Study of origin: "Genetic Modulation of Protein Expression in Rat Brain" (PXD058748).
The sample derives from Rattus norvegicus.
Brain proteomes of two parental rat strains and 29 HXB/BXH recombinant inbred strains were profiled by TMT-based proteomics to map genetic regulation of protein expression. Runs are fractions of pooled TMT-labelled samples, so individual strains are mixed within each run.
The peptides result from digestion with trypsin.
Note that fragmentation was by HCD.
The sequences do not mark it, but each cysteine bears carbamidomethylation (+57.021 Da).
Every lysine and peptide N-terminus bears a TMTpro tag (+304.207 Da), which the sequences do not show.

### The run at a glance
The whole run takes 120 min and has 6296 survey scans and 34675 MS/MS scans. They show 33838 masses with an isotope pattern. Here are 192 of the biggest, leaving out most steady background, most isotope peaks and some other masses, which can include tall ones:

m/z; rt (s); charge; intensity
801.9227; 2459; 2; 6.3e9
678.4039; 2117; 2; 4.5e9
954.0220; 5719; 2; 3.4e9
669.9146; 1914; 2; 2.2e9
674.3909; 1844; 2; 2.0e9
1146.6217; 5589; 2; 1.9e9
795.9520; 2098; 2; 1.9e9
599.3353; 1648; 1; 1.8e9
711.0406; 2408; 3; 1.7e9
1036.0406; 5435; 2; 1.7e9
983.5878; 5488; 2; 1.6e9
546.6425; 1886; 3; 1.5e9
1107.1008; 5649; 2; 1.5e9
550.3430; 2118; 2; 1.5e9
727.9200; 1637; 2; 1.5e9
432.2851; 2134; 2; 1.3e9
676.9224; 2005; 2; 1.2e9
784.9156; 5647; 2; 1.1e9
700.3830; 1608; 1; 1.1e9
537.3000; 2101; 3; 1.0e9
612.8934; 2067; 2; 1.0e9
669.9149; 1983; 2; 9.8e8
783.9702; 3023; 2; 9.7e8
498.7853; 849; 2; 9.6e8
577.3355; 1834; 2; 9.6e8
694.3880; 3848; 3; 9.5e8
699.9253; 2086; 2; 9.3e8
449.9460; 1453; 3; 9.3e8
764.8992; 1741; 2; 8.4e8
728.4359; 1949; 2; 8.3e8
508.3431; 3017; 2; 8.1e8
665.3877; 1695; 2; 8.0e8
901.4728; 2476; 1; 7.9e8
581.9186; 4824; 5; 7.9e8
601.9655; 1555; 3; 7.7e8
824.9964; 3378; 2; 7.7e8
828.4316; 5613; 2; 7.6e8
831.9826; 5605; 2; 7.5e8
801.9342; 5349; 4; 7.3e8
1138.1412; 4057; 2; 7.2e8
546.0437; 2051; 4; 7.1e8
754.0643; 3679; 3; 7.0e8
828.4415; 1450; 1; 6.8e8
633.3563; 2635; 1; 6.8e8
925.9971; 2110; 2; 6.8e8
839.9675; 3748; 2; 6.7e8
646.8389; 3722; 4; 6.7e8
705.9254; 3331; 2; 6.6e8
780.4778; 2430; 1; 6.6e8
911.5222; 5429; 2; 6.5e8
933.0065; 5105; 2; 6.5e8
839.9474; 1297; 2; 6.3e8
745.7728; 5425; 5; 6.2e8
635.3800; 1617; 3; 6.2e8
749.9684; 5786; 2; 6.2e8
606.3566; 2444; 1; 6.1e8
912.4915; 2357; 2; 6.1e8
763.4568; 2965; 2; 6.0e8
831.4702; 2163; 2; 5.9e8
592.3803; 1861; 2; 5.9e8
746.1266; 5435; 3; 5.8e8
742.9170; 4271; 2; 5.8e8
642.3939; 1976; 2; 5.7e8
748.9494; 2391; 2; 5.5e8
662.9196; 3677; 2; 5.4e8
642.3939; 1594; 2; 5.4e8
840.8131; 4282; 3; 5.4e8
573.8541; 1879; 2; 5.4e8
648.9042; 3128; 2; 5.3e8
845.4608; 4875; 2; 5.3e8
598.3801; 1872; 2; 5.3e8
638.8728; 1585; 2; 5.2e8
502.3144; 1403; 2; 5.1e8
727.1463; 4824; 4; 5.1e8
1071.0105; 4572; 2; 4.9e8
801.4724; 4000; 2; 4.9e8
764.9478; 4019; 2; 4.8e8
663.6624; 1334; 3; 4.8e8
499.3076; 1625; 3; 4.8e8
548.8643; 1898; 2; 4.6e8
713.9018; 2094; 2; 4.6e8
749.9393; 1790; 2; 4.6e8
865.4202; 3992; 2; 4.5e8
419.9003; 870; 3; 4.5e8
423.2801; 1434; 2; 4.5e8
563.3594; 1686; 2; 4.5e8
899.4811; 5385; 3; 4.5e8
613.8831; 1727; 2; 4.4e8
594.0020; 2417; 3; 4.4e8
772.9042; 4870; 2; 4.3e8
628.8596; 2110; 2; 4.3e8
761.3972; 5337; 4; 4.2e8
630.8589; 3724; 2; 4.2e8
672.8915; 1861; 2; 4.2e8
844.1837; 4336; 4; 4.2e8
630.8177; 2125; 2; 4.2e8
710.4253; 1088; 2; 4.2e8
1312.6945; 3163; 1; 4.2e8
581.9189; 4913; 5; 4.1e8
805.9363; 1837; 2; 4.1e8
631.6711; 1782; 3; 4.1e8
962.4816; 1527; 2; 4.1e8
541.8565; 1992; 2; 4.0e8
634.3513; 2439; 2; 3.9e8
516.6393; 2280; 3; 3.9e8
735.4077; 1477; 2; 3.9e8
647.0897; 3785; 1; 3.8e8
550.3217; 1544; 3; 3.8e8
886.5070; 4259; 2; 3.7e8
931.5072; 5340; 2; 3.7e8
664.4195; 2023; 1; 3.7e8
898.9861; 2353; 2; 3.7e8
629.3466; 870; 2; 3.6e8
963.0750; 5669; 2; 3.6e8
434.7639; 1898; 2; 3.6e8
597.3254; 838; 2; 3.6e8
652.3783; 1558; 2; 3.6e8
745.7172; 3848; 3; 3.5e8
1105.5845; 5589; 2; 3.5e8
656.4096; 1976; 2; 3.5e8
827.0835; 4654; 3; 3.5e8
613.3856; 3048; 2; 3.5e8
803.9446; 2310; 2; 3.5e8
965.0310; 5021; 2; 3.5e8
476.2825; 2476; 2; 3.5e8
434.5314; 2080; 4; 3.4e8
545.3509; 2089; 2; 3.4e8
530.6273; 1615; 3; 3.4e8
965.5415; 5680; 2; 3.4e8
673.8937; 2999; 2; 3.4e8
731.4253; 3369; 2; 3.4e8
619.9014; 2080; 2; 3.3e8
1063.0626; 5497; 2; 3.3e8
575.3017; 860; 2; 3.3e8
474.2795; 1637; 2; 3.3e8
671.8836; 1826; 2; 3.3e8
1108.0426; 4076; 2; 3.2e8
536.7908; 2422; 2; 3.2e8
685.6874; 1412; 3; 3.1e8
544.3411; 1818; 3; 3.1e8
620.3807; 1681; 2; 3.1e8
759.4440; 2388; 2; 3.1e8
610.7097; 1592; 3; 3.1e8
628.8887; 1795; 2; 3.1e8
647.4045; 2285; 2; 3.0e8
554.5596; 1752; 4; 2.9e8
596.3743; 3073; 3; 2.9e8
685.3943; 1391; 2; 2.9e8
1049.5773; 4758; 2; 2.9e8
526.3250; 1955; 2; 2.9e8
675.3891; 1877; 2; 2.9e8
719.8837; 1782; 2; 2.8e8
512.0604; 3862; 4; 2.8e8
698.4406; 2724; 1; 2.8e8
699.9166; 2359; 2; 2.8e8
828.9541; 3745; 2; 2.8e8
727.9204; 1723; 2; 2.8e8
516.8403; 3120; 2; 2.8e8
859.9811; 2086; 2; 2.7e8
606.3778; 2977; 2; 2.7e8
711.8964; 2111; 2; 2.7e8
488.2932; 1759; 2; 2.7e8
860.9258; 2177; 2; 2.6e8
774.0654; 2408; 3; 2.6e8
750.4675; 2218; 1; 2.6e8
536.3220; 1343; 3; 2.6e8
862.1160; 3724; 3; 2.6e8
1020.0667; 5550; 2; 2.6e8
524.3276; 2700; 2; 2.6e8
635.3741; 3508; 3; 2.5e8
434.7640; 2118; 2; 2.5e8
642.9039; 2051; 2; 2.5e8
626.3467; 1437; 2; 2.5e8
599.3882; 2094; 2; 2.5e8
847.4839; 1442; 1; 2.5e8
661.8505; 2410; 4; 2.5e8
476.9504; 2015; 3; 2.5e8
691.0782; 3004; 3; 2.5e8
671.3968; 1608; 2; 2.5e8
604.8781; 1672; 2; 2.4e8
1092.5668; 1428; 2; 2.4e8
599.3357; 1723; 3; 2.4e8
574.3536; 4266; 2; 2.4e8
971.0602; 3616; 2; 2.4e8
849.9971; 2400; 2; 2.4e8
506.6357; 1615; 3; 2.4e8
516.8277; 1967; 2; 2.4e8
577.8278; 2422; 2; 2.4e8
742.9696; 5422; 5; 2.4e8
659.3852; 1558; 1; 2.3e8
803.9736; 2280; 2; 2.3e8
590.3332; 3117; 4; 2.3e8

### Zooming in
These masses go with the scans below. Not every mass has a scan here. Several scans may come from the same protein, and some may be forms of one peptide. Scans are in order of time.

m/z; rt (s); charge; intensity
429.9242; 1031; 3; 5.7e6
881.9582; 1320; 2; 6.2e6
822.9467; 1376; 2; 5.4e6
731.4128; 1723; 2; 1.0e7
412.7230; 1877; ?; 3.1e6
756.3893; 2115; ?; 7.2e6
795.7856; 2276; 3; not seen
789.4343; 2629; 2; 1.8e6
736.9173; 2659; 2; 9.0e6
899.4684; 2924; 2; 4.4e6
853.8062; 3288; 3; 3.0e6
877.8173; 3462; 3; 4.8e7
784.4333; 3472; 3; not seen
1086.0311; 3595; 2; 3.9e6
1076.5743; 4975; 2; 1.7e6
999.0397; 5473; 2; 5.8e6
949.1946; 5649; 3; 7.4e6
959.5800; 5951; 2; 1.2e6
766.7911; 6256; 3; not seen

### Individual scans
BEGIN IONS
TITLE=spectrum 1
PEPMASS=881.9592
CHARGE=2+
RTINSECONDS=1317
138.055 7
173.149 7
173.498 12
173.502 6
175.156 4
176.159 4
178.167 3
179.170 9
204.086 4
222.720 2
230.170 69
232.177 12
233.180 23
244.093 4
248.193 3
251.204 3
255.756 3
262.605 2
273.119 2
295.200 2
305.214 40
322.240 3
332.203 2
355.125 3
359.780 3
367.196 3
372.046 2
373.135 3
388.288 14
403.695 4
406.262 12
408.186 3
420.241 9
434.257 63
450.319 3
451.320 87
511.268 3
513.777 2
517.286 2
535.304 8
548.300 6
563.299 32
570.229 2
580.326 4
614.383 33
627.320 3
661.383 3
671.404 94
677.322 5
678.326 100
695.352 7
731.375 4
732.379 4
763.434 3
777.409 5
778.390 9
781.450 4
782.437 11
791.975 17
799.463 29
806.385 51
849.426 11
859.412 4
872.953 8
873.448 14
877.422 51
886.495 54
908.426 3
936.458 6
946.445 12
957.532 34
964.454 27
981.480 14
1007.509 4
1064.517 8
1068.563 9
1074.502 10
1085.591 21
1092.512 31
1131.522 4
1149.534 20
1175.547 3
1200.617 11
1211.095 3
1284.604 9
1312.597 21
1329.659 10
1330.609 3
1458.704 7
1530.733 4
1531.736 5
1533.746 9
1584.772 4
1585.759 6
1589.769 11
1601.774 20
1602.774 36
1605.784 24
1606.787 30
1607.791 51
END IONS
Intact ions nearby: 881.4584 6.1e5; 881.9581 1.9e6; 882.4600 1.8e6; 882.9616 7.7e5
Fragment ions: int. DQ at 244.093, int. SQG at 273.119, tag ion at 305.214, int. EDQ-H2O at 355.125, int. EDQ at 373.135, a1 at 406.262, b1 at 434.257, y1 at 451.320, a2 at 535.304, b2 at 563.299, y2 at 614.383, y3 at 671.404, b3 at 678.326, a4 at 778.390, y4-H2O at 781.450, y4-NH3 at 782.437, y4 at 799.463, b4 at 806.385, a5 at 849.426, b5-H2O at 859.412, prec-H2O++ at 872.953, prec-NH3++ at 873.448, b5 at 877.422, y5 at 886.495, a6 at 936.458, b6-H2O at 946.445, y6 at 957.532, b6 at 964.454, a7 at 1064.517, y7-NH3 at 1068.563, b7-H2O at 1074.502, y7 at 1085.591, b7 at 1092.512, b8-H2O at 1131.522, b8 at 1149.534, y8 at 1200.617, a9 at 1284.604, b9 at 1312.597, y9 at 1329.659
Top hit: EEDQASQGYK
Match confidence: confident

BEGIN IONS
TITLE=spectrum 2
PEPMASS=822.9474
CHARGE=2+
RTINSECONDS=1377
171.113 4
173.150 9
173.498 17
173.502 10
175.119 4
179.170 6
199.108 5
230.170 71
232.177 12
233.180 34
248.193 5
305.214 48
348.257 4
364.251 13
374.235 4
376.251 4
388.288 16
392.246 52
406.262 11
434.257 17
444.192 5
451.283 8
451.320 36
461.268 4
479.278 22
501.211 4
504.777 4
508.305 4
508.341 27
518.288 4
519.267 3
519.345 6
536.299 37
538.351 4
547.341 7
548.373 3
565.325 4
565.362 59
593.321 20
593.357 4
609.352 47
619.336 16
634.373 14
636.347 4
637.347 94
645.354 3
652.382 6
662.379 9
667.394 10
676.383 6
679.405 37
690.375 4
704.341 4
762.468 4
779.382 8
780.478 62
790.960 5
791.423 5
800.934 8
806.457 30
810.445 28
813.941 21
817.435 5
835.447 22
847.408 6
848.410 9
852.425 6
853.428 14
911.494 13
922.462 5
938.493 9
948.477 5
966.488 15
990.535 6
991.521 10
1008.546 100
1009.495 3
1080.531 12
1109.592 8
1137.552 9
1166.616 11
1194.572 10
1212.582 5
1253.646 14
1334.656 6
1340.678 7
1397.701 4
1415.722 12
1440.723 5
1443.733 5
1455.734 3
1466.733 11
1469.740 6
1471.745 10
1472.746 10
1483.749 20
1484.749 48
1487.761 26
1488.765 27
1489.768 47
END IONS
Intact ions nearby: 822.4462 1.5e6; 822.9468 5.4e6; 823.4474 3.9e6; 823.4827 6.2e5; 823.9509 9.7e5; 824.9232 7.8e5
Fragment ions: int. TP-CO at 171.113, int. TP at 199.108, tag ion at 305.214, a1 at 364.251, b1 at 392.246, int. PTMN at 444.192, a2 at 451.283, y1 at 451.320, b2-H2O at 461.268, b2 at 479.278, int. PTMNG at 501.211, y7++ at 504.777, a3 at 508.305, y2 at 508.341, b3-H2O at 518.288, b3 at 536.299, y3 at 565.362, a4 at 609.352, b4-H2O at 619.336, b4 at 637.347, y4-NH3 at 662.379, y4 at 679.405, y5 at 810.445, prec-H2O++ at 813.941, b6-H2O at 817.435, b6 at 835.447, y6 at 911.494, a7 at 938.493, b7-H2O at 948.477, b7 at 966.488, y7-H2O at 990.535, y7-NH3 at 991.521, y7 at 1008.546, b8 at 1080.531, y8 at 1109.592, b9 at 1137.552, y9 at 1166.616, b10 at 1194.572, y10 at 1253.646
Top hit: SSGTPTMNGGK
Match confidence: confident

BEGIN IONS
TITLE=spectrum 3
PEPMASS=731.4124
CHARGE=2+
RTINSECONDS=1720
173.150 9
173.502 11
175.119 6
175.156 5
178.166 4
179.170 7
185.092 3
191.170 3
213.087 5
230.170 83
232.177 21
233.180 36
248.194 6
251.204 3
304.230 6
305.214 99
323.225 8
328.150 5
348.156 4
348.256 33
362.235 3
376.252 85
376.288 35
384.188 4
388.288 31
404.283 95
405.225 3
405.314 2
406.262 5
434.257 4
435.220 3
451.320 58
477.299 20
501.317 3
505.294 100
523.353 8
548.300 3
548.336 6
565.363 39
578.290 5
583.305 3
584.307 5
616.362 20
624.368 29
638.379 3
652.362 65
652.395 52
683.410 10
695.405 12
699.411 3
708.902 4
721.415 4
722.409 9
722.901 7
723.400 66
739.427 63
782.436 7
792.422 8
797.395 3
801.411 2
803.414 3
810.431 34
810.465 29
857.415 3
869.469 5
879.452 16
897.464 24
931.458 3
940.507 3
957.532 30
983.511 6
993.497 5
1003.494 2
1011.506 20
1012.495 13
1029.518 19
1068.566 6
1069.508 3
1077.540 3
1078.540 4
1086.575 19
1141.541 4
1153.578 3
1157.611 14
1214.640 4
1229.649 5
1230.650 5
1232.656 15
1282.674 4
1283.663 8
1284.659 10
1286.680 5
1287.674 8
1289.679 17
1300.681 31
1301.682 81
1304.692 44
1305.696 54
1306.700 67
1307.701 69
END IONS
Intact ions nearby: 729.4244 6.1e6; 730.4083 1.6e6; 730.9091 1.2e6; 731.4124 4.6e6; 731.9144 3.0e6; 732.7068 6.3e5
Fragment ions: tag ion at 305.214, int. EFA at 348.156, a1 at 348.256, b1 at 376.252, y1 at 451.320, a2 at 477.299, b2 at 505.294, y2-NH3 at 548.336, y2 at 565.363, a3 at 624.368, b3 at 652.362, y3 at 652.395, a4 at 695.405, y4-H2O at 721.415, prec-H2O++ at 722.409, prec-NH3++ at 722.901, b4 at 723.400, y4 at 739.427, a5 at 782.436, b5-H2O at 792.422, b5 at 810.431, y5 at 810.465, a6 at 869.469, b6-H2O at 879.452, b6 at 897.464, y6-NH3 at 940.507, y6 at 957.532, a7 at 983.511, b7-H2O at 993.497, b7 at 1011.506, y7-H2O at 1068.566, y7 at 1086.575
Top hit: AEFASSNK
Match confidence: confident

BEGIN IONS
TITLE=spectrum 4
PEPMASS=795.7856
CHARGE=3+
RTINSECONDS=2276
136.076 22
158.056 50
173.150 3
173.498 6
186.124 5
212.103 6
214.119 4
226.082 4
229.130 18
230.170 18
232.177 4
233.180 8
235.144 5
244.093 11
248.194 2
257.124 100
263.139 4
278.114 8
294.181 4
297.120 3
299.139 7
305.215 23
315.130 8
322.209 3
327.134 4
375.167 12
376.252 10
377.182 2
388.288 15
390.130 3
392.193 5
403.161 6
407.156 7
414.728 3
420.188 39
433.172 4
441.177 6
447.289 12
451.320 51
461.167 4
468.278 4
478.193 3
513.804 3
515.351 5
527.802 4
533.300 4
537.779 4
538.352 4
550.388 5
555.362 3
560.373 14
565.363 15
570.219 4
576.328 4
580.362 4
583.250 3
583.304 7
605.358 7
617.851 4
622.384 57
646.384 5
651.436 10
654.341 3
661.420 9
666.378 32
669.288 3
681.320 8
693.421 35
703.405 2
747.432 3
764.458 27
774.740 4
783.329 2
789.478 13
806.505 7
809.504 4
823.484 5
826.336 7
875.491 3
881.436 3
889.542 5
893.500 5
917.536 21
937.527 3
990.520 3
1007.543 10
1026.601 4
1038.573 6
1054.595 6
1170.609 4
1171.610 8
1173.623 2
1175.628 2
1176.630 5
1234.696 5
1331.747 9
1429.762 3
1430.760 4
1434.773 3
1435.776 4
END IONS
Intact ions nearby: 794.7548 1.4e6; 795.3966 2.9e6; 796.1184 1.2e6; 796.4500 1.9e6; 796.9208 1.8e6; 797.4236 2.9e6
Fragment ions: int. PPV at 294.181, tag ion at 305.215, b1 at 376.252, b2 at 447.289, y1 at 451.320, b7++ at 527.802, y2 at 550.388, b3 at 560.373, b8++ at 576.328, y9++ at 617.851, y3 at 651.436, b4 at 661.420, y10++ at 666.378, b5 at 789.478, y5 at 823.484, a6 at 889.542, b6 at 917.536, y6 at 937.527, a7 at 1026.601, y7 at 1038.573, b7 at 1054.595, y9 at 1234.696, y10 at 1331.747
Top hit: AALTQQHPPVTNGDTVK
Match confidence: confident

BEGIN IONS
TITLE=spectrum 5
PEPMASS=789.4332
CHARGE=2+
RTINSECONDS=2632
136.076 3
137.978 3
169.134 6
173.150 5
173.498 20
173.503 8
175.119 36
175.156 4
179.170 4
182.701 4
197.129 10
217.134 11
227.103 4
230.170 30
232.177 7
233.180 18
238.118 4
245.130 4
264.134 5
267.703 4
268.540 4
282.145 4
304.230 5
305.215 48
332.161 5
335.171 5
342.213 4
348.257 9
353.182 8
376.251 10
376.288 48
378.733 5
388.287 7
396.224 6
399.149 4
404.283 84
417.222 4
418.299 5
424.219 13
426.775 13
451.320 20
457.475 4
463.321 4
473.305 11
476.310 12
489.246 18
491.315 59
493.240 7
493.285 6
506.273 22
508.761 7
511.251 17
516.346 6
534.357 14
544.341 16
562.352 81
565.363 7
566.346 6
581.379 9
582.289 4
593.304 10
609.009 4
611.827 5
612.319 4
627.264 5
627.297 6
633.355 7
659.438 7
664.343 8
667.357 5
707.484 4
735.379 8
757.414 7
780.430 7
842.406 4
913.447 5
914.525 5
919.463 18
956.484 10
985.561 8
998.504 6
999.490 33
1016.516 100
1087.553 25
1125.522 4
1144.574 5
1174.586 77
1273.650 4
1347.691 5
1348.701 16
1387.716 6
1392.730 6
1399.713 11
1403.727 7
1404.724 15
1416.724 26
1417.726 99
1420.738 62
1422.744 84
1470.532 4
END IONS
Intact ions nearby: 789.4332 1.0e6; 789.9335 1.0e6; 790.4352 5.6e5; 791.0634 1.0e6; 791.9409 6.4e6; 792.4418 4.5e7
Fragment ions: y1 at 175.119, int. PF-CO at 217.134, int. PF at 245.130, int. PPS-H2O at 264.134, int. PPS at 282.145, tag ion at 305.215, int. SPF at 332.161, int. SAPP at 353.182, a1 at 376.288, b1 at 404.283, int. PPSAA at 424.219, a2 at 463.321, b2-H2O at 473.305, y4-NH3 at 489.246, b2 at 491.315, y4 at 506.273, y10++ at 508.761, int. PPSAAS at 511.251, a3 at 534.357, b3-H2O at 544.341, b3 at 562.352, y5 at 593.304, y6 at 664.343, y7 at 735.379, prec-H2O++ at 780.430, b7 at 914.525, y9 at 919.463, b8 at 985.561, y10-H2O at 998.504, y10-NH3 at 999.490, y10 at 1016.516, y11 at 1087.553, y12 at 1174.586
Top hit: VSAPPSAASPFSR
Match confidence: confident

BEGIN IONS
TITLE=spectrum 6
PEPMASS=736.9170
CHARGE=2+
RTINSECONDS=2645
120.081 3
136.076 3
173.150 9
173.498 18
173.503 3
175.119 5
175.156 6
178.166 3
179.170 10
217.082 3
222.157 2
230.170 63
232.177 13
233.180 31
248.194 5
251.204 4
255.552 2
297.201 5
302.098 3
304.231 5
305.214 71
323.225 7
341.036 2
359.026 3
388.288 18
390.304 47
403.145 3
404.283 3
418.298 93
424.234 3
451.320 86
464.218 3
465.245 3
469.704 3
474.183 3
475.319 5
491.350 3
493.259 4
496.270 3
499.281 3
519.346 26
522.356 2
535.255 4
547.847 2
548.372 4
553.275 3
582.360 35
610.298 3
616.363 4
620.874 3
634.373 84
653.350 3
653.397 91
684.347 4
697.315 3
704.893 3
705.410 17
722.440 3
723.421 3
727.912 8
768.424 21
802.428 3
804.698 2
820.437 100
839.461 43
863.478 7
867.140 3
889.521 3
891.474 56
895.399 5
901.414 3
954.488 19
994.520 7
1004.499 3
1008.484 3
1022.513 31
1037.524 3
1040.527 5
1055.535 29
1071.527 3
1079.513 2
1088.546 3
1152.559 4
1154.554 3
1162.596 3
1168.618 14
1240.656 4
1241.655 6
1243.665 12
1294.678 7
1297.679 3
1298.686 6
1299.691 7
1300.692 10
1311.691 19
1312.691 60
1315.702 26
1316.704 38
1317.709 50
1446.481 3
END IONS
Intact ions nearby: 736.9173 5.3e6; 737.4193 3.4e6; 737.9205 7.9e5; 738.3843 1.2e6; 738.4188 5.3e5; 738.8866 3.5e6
Fragment ions: int. TD at 217.082, int. DAD at 302.098, tag ion at 305.214, a1 at 390.304, int. TDAD at 403.145, b1 at 418.298, y1 at 451.320, a2 at 491.350, b2 at 519.346, y2 at 582.360, b3-H2O at 616.363, b3 at 634.373, y3 at 653.397, b4 at 705.410, prec-H2O++ at 727.912, y4 at 768.424, b5-H2O at 802.428, b5 at 820.437, y5 at 839.461, a6 at 863.478, b6 at 891.474, y6 at 954.488, a7 at 994.520, b7-H2O at 1004.499, b7 at 1022.513, y7-H2O at 1037.524, y7 at 1055.535
Top hit: LTDADAMK
Match confidence: confident

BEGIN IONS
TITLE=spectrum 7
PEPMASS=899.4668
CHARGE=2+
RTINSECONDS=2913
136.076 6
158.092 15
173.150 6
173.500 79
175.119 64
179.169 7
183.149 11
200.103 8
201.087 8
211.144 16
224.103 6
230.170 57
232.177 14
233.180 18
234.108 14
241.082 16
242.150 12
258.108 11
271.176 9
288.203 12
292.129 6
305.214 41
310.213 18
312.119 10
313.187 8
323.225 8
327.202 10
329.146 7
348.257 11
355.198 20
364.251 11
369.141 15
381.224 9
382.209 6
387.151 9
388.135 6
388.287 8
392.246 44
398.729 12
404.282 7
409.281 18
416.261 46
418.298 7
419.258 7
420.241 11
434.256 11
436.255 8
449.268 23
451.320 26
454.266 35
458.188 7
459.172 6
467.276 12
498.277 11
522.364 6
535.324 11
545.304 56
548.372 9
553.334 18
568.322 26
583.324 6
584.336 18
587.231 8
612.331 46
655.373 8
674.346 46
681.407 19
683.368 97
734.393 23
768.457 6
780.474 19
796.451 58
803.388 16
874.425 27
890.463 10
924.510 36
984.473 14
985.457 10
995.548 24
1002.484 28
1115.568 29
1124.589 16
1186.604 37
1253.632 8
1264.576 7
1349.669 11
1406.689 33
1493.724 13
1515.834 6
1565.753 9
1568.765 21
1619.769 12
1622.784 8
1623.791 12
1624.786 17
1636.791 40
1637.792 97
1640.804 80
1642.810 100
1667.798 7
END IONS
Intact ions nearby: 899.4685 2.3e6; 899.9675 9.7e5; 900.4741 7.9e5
Fragment ions: imm. Y at 136.076, y1-NH3 at 158.092, y1 at 175.119, int. QA at 200.103, int. AE at 201.087, int. IQ at 242.150, int. EQ at 258.108, y2-NH3 at 271.176, y2 at 288.203, int. GYA at 292.129, tag ion at 305.214, int. AIQ at 313.187, int. QAE at 329.146, a1 at 364.251, int. EEQ-H2O at 369.141, int. EEQ at 387.151, int. EEE at 388.135, b1 at 392.246, y3 at 416.261, b2 at 449.268, int. QAEE at 458.188, int. AEEE at 459.172, y4 at 545.304, a3 at 584.336, b3 at 612.331, a4 at 655.373, y5 at 674.346, b4 at 683.368, a5 at 768.457, b5 at 796.451, y6 at 803.388, y7 at 874.425, prec-H2O++ at 890.463, b6 at 924.510, y8-H2O at 984.473, y8-NH3 at 985.457, b7 at 995.548, y8 at 1002.484, y9 at 1115.568, b8 at 1124.589, y10 at 1186.604, b9 at 1253.632, y11 at 1349.669, y12 at 1406.689
Top hit: SGYAIQAEEEQLR
Match confidence: confident

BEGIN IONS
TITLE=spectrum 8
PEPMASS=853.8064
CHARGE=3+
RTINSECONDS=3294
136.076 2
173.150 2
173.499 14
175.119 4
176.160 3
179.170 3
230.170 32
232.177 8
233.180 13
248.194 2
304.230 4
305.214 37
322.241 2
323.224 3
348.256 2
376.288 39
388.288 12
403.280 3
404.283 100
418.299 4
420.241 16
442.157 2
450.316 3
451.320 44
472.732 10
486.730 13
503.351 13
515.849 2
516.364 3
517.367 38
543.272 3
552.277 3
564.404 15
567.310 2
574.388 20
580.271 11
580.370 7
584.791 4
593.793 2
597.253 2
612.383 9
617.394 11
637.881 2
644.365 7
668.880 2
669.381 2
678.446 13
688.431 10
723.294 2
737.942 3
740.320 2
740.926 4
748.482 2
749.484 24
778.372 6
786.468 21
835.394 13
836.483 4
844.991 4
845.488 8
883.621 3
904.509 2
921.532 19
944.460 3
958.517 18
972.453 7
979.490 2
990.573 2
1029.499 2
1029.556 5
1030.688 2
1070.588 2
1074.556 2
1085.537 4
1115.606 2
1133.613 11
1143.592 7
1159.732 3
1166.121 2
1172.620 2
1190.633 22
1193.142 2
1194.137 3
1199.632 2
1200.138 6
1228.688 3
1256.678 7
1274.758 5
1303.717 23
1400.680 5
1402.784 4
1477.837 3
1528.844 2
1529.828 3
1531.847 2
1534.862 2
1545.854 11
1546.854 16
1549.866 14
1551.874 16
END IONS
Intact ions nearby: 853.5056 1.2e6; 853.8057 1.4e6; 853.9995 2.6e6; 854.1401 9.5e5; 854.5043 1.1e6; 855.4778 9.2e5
Fragment ions: tag ion at 305.214, b1 at 420.241, y1 at 451.320, b6++ at 486.730, y3++ at 515.849, b7++ at 543.272, a2 at 552.277, b2 at 580.271, y4++ at 580.370, b8-H2O++ at 584.791, b8++ at 593.793, y5++ at 637.881, y7++ at 737.942, b4 at 778.372, b5 at 835.394, y2 at 883.621, a6 at 944.460, b6 at 972.453, y12++ at 990.573, y3 at 1030.688, y13++ at 1070.588, b7 at 1085.537, y4 at 1159.732, y5 at 1274.758, b10 at 1400.680
Top hit: DCPTGHLTVDEFKK
Match confidence: confident
Probable co-eluting peptide: VLGPDGDANLK/2 at m/z 854.00, with b2 at 517.367, y2 at 564.404, b3 at 574.388, y3 at 678.446, y4 at 749.484, b5 at 786.468, y6 at 921.532, b7 at 958.517, b8 at 1029.556, y8 at 1133.613, b9 at 1143.592, y9 at 1190.633, b10 at 1256.678, y10 at 1303.717

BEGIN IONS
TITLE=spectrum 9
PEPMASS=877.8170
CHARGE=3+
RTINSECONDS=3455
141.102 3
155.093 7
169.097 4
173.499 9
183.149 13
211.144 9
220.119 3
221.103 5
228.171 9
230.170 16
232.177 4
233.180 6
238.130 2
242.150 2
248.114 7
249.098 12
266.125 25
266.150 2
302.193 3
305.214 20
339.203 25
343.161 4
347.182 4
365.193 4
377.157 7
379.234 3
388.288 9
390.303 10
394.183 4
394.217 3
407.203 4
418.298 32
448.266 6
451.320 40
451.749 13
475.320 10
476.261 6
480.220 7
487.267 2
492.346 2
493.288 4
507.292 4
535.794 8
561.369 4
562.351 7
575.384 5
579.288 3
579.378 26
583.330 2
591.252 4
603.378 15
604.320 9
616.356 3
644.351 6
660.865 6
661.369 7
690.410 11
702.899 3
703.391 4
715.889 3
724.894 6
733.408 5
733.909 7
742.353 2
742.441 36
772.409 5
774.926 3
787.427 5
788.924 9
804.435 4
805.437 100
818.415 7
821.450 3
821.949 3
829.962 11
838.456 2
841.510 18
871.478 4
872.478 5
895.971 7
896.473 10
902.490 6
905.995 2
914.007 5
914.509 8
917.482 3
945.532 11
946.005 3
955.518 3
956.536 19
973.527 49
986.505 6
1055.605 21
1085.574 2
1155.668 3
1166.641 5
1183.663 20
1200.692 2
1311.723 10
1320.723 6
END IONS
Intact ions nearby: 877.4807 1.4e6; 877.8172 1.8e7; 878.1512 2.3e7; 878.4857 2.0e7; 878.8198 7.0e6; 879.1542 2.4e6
Fragment ions: int. PA-CO at 141.102, int. PA at 169.097, int. PL-CO at 183.149, int. PL at 211.144, int. QH-CO at 238.130, int. LQ at 242.150, int. QH at 266.125, int. PAP at 266.150, tag ion at 305.214, int. PLQ at 339.203, int. QVD at 343.161, int. HQV at 365.193, int. PAPL at 379.234, a1 at 390.303, int. QHQ at 394.183, b1 at 418.298, y1 at 451.320, b2 at 475.320, int. PLQH at 476.261, int. HQVD at 480.220, int. PAPLQ at 507.292, y2-H2O at 561.369, y2-NH3 at 562.351, a3 at 575.384, y2 at 579.378, y7-H2O++ at 583.330, b3 at 603.378, int. PLQHQ at 604.320, int. PAPLQH at 644.351, y8++ at 660.865, y8++ isotope at 661.369, b4 at 690.410, int. PLQHQV at 703.391, b11-H2O++ at 715.889, b11++ at 724.894, y3 at 742.441, b5-H2O at 787.427, b12++ at 788.924, b5 at 805.437, y11-NH3++ at 821.450, y11-NH3++ isotope at 821.949, y11++ at 829.962, b13++ at 838.456, y4 at 841.510, b14++ at 895.971, b14++ isotope at 896.473, b6 at 902.490, y13++ at 914.007, y13++ isotope at 914.509, a7 at 945.532, b7-H2O at 955.518, y5 at 956.536, b7 at 973.527, y6 at 1055.605, a9 at 1155.668, b9-NH3 at 1166.641, b9 at 1183.663, b10 at 1311.723, y8 at 1320.723
Top hit: LGQSDPAPLQHQVDVYQK
Match confidence: confident

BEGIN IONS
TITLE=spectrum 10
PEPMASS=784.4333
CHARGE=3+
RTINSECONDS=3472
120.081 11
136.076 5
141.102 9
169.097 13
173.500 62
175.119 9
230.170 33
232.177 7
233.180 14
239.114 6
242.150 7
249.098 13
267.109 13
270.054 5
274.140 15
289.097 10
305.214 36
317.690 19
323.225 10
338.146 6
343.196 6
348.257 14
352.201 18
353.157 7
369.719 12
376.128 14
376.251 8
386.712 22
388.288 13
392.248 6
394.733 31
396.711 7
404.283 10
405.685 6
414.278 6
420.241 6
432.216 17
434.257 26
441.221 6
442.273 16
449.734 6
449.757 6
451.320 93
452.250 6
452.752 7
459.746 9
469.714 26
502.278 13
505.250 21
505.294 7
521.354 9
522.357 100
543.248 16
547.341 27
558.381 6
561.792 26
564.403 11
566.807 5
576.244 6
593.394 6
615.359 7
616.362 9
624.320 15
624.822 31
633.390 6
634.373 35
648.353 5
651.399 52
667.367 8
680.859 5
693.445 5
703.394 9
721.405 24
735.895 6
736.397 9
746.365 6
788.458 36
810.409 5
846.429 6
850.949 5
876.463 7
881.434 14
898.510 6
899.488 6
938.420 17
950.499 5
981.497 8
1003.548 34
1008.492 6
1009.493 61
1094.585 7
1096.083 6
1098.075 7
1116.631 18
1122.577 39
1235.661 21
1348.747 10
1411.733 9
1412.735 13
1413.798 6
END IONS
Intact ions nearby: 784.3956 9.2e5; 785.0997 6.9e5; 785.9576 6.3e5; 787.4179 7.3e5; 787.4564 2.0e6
Fragment ions: int. HE-CO at 239.114, int. QL at 242.150, int. HE-H2O at 249.098, int. HE at 267.109, int. CQ at 289.097, tag ion at 305.214, y3-NH3++ at 317.690, int. HEA at 338.146, int. SQH at 353.157, int. SCQ at 376.128, y4++ at 394.733, b1 at 434.257, y5-H2O++ at 449.757, y1 at 451.320, y6++ at 502.278, y2 at 522.357, b2 at 547.341, y8++ at 615.359, b3-H2O at 616.362, y3-H2O at 633.390, b3 at 634.373, y3 at 651.399, b4-H2O at 703.394, b4 at 721.405, y4 at 788.458, b12++ at 850.949, b5 at 881.434, y5-H2O at 898.510, y5-NH3 at 899.488, a6 at 981.497, y6 at 1003.548, b6 at 1009.493, a7 at 1094.585, y7 at 1116.631, b7 at 1122.577, b8 at 1235.661, b9 at 1348.747
Top hit: ELSSCQLLISQHEAK
Match confidence: confident

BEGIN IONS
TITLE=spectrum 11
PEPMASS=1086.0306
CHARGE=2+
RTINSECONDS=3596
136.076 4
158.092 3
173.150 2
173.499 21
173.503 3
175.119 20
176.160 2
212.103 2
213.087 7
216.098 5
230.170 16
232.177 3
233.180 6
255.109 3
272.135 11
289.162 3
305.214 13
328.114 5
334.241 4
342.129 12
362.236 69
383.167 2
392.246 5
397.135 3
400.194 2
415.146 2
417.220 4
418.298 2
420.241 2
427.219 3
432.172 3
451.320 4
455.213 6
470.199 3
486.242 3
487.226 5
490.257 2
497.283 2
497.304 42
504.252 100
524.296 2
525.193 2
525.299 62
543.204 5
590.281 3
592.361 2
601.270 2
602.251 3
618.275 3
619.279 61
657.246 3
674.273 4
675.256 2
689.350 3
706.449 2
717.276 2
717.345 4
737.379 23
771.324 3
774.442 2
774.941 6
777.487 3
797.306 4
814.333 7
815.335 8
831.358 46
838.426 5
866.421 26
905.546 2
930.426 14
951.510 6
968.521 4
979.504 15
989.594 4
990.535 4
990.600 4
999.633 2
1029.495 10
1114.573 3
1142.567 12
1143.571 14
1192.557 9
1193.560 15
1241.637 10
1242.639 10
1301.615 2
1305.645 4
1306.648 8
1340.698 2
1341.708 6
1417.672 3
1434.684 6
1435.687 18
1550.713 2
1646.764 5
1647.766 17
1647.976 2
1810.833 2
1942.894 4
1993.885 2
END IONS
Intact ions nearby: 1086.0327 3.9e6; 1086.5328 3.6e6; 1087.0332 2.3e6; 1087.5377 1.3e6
Fragment ions: imm. Y at 136.076, y1-NH3 at 158.092, y1 at 175.119, int. PD at 213.087, int. SQ at 216.098, y2-NH3 at 272.135, y2 at 289.162, tag ion at 305.214, int. PDD at 328.114, a1 at 334.241, int. PDE at 342.129, b1 at 362.236, y3-NH3 at 400.194, int. PDDS at 415.146, y3 at 417.220, int. PDEI at 455.213, y4-H2O at 486.242, y4-NH3 at 487.226, a2 at 497.304, y4 at 504.252, b2 at 525.299, int. PDDSQ at 543.204, y5-H2O at 601.270, y5-NH3 at 602.251, int. PDEIY at 618.275, y5 at 619.279, int. PDDSQN at 657.246, y6-NH3 at 717.276, int. PDEIYV at 717.345, b4 at 737.379, y7-NH3 at 814.333, y7 at 831.358, a5 at 838.426, b5 at 866.421, y8 at 930.426, a6 at 951.510, b6 at 979.504, y9 at 1029.495, a7 at 1114.573, b7 at 1142.567, b7 isotope at 1143.571, y10 at 1192.557, b8 at 1241.637, b8 isotope at 1242.639, y11 at 1305.645, b9 at 1340.698, y12 at 1434.684, y14 at 1646.764
Top hit: GYPDEIYVVPDDSQNR
Match confidence: confident

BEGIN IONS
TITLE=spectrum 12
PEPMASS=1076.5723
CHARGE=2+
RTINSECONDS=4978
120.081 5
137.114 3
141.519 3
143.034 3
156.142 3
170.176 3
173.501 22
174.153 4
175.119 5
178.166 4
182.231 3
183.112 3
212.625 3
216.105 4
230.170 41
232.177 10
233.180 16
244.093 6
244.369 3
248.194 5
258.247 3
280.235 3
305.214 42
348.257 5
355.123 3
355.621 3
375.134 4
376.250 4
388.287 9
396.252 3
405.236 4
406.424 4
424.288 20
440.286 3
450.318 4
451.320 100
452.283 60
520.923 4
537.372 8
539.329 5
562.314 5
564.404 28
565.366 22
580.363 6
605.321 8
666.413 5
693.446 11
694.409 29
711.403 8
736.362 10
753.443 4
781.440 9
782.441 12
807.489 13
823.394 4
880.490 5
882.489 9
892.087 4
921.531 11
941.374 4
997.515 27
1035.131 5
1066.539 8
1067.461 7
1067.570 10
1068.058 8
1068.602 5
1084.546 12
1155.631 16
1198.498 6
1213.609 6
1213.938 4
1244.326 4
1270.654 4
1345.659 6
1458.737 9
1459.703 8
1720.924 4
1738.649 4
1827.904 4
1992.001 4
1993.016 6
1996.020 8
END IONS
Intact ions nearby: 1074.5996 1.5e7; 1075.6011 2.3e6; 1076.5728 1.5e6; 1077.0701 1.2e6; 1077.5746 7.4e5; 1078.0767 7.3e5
Fragment ions: imm. F at 120.081, int. NE at 244.093, tag ion at 305.214, a1 at 424.288, y1 at 451.320, b1 at 452.283, a2 at 537.372, y2 at 564.404, b2 at 565.366, a3 at 666.413, y3 at 693.446, b3 at 694.409, a4 at 753.443, b4 at 781.440, y4 at 807.489, b5 at 882.489, y5 at 921.531, b6 at 997.515, b7-H2O at 1066.539, prec-H2O++ at 1067.570, prec-NH3++ at 1068.058, y6 at 1068.602, b7 at 1084.546, y7 at 1155.631, b8-H2O at 1213.609, y8 at 1270.654, b9 at 1345.659, y10 at 1458.737, b10 at 1459.703
Top hit: FLESTDSFNNELK
Match confidence: confident

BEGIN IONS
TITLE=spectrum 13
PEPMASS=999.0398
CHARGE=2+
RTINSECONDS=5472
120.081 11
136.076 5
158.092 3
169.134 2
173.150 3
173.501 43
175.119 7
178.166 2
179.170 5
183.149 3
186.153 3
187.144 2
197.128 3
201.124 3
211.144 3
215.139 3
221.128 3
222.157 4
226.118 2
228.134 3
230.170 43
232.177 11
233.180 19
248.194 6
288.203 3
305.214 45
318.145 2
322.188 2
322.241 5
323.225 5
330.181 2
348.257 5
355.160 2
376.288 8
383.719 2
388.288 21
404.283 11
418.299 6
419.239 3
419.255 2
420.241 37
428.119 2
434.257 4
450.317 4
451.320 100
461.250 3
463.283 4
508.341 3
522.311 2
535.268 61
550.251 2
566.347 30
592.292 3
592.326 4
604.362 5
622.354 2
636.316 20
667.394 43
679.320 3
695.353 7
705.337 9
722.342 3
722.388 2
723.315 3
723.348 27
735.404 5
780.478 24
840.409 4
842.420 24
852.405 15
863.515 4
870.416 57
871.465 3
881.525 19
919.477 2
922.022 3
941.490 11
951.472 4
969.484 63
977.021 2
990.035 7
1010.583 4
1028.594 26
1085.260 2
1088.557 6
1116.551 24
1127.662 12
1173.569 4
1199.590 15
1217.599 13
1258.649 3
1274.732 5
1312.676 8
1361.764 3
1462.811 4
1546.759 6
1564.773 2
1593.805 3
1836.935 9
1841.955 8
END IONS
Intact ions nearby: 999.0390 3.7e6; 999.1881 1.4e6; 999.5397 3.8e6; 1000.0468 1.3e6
Fragment ions: imm. F at 120.081, int. TL-CO at 187.144, int. TL-H2O at 197.128, int. TL at 215.139, tag ion at 305.214, b1 at 420.241, y1 at 451.320, b2 at 535.268, y2 at 566.347, b3 at 636.316, y3 at 667.394, a4 at 695.353, b4-H2O at 705.337, b4 at 723.348, y4 at 780.478, a5 at 842.420, b5-H2O at 852.405, y5-H2O at 863.515, b5 at 870.416, y5 at 881.525, a6 at 941.490, b6-H2O at 951.472, b6 at 969.484, prec-H2O++ at 990.035, y6-H2O at 1010.583, y6 at 1028.594, a7 at 1088.557, b7 at 1116.551, y7 at 1127.662, b8-H2O at 1199.590, b8 at 1217.599, y8 at 1274.732, b9-H2O at 1312.676, y9 at 1361.764, y10 at 1462.811, b11 at 1546.759
Top hit: DDTSFVFTLTDK
Match confidence: confident

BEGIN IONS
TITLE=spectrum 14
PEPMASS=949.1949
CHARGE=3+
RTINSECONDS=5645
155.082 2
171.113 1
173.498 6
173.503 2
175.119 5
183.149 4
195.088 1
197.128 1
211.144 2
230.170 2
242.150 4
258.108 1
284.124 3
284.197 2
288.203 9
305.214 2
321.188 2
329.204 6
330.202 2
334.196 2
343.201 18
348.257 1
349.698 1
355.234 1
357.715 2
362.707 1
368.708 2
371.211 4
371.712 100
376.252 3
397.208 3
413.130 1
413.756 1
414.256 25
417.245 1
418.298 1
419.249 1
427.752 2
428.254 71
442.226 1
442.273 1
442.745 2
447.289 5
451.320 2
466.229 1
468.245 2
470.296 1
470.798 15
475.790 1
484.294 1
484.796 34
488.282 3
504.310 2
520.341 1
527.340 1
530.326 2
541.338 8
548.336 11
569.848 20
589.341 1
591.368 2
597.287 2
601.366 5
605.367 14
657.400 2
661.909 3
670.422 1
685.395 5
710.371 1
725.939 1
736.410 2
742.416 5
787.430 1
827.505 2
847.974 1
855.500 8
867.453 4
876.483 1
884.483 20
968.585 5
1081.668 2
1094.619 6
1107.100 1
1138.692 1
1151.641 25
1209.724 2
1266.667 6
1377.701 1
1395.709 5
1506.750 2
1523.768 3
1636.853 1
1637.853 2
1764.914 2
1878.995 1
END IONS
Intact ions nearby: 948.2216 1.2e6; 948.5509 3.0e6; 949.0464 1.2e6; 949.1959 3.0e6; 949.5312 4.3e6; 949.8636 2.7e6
Fragment ions: int. GP at 155.082, int. GL at 171.113, y1 at 175.119, int. PL-CO at 183.149, int. HG at 195.088, int. PL at 211.144, int. LQ at 242.150, int. QE at 258.108, int. PGE at 284.124, int. GLI at 284.197, y2 at 288.203, tag ion at 305.214, b4-H2O++ at 334.196, b4++ at 343.201, a1 at 348.257, int. ILGA at 355.234, b5-H2O++ at 362.707, b5++ at 371.712, b1 at 376.252, int. LPGE at 397.208, y3 at 417.245, b6-H2O++ at 419.249, b6++ at 428.254, int. ALQE at 442.226, y8++ at 442.745, b2 at 447.289, int. PGELA at 468.245, b7-H2O++ at 475.790, b7++ at 484.796, y4 at 488.282, a3 at 520.341, b3-H2O at 530.326, b8++ at 541.338, b3 at 548.336, b9++ at 569.848, int. PGELAE at 597.287, y5 at 601.366, b10++ at 605.367, a4 at 657.400, b11++ at 661.909, b4 at 685.395, b12++ at 725.939, b5 at 742.416, y7 at 787.430, a6 at 827.505, b14++ at 847.974, b6 at 855.500, y8-NH3 at 867.453, b15++ at 876.483, y8 at 884.483, b7 at 968.585, b8 at 1081.668, y10 at 1094.619, b9 at 1138.692, y11 at 1151.641, b10 at 1209.724, y12 at 1266.667, y13-H2O at 1377.701, y13 at 1395.709, y14-NH3 at 1506.750, y14 at 1523.768, y15 at 1636.853, y15 isotope at 1637.853, y17 at 1764.914
Top hit: AATHGLILGALQEDGPLPGELAELR
Match confidence: confident

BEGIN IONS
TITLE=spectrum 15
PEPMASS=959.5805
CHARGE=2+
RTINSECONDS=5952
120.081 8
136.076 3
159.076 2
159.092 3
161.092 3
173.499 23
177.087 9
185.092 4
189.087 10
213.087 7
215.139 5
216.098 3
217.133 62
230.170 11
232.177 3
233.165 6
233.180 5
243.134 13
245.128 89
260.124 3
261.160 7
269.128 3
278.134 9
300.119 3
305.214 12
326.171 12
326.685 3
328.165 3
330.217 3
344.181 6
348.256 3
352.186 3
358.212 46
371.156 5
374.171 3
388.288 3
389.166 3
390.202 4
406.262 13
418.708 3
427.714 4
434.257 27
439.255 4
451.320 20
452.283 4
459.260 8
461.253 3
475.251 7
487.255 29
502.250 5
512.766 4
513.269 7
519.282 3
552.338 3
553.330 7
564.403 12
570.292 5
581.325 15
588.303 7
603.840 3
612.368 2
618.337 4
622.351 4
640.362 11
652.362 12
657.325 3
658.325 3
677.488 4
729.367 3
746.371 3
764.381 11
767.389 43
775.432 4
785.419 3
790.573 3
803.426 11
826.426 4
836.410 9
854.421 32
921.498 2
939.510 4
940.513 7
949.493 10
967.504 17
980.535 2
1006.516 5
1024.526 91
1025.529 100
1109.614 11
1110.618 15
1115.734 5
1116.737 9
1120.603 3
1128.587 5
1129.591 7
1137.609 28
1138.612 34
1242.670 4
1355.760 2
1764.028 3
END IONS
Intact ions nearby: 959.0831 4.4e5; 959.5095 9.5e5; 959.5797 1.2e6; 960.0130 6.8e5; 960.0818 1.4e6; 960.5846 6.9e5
Fragment ions: imm. F at 120.081, imm. Y at 136.076, tag ion at 305.214, b1 at 406.262, y1 at 451.320, b2 at 553.330, y2 at 564.403, a3 at 612.368, b3-H2O at 622.351, b3 at 640.362, y3 at 677.488, a4 at 775.432, b4-H2O at 785.419, y4 at 790.573, b4 at 803.426, y7 at 1115.734, b7 at 1128.587
Top hit: TFSYPLDLLLK
Match confidence: probable

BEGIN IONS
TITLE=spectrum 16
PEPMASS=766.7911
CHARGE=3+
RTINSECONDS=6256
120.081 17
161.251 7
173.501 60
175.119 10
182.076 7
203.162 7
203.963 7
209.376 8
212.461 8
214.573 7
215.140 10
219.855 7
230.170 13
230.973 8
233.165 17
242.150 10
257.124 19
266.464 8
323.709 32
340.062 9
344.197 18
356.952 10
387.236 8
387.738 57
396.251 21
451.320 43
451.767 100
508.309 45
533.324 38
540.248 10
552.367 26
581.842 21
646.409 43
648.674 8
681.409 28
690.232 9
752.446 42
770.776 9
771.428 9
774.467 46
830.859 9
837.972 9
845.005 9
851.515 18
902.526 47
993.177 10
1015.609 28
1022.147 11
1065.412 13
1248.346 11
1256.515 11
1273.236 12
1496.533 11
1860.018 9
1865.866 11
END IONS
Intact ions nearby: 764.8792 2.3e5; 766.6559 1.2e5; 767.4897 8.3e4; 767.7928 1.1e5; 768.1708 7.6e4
Fragment ions: imm. F at 120.081, int. AVA at 242.150, y1 at 451.320, b2 at 533.324, y2 at 552.367, b3 at 646.409, y3 at 681.409, y4 at 752.446, b4 at 774.467, y5 at 851.515, b5 at 902.526, b6 at 1015.609
Top hit: DILQQLFITAVAETK
Match confidence: confident

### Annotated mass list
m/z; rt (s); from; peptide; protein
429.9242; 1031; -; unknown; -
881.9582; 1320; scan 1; EEDQASQGYK; Arhgap35
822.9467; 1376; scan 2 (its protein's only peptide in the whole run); SSGTPTMNGGK; Fgf12 (rests on one peptide)
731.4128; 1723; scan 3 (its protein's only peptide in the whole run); AEFASSNK; Lztfl1 (rests on one peptide)
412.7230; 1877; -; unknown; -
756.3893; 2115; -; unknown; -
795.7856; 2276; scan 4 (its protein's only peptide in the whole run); AALTQQHPPVTNGDTVK; Atf2 (rests on one peptide)
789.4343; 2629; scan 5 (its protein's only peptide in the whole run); VSAPPSAASPFSR; Synpo (rests on one peptide)
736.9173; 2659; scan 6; LTDADAMK; Atp5f1a
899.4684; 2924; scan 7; SGYAIQAEEEQLR; Nup54
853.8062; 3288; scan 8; DCPTGHLTVDEFKK; Hpcal1
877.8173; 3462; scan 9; LGQSDPAPLQHQVDVYQK; Tkt
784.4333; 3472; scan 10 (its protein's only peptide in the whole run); ELSSCQLLISQHEAK; Kif5a (rests on one peptide)
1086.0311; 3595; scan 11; GYPDEIYVVPDDSQNR; Arhgap5
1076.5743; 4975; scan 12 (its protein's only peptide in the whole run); FLESTDSFNNELK; Smarce1 (rests on one peptide)
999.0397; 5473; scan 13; DDTSFVFTLTDK; Madd
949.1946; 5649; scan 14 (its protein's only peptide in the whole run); AATHGLILGALQEDGPLPGELAELR; Rusf1 (rests on one peptide)
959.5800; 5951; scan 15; TFSYPLDLLLK; Trappc4
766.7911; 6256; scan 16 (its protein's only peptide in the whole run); DILQQLFITAVAETK; Zng1 (rests on one peptide)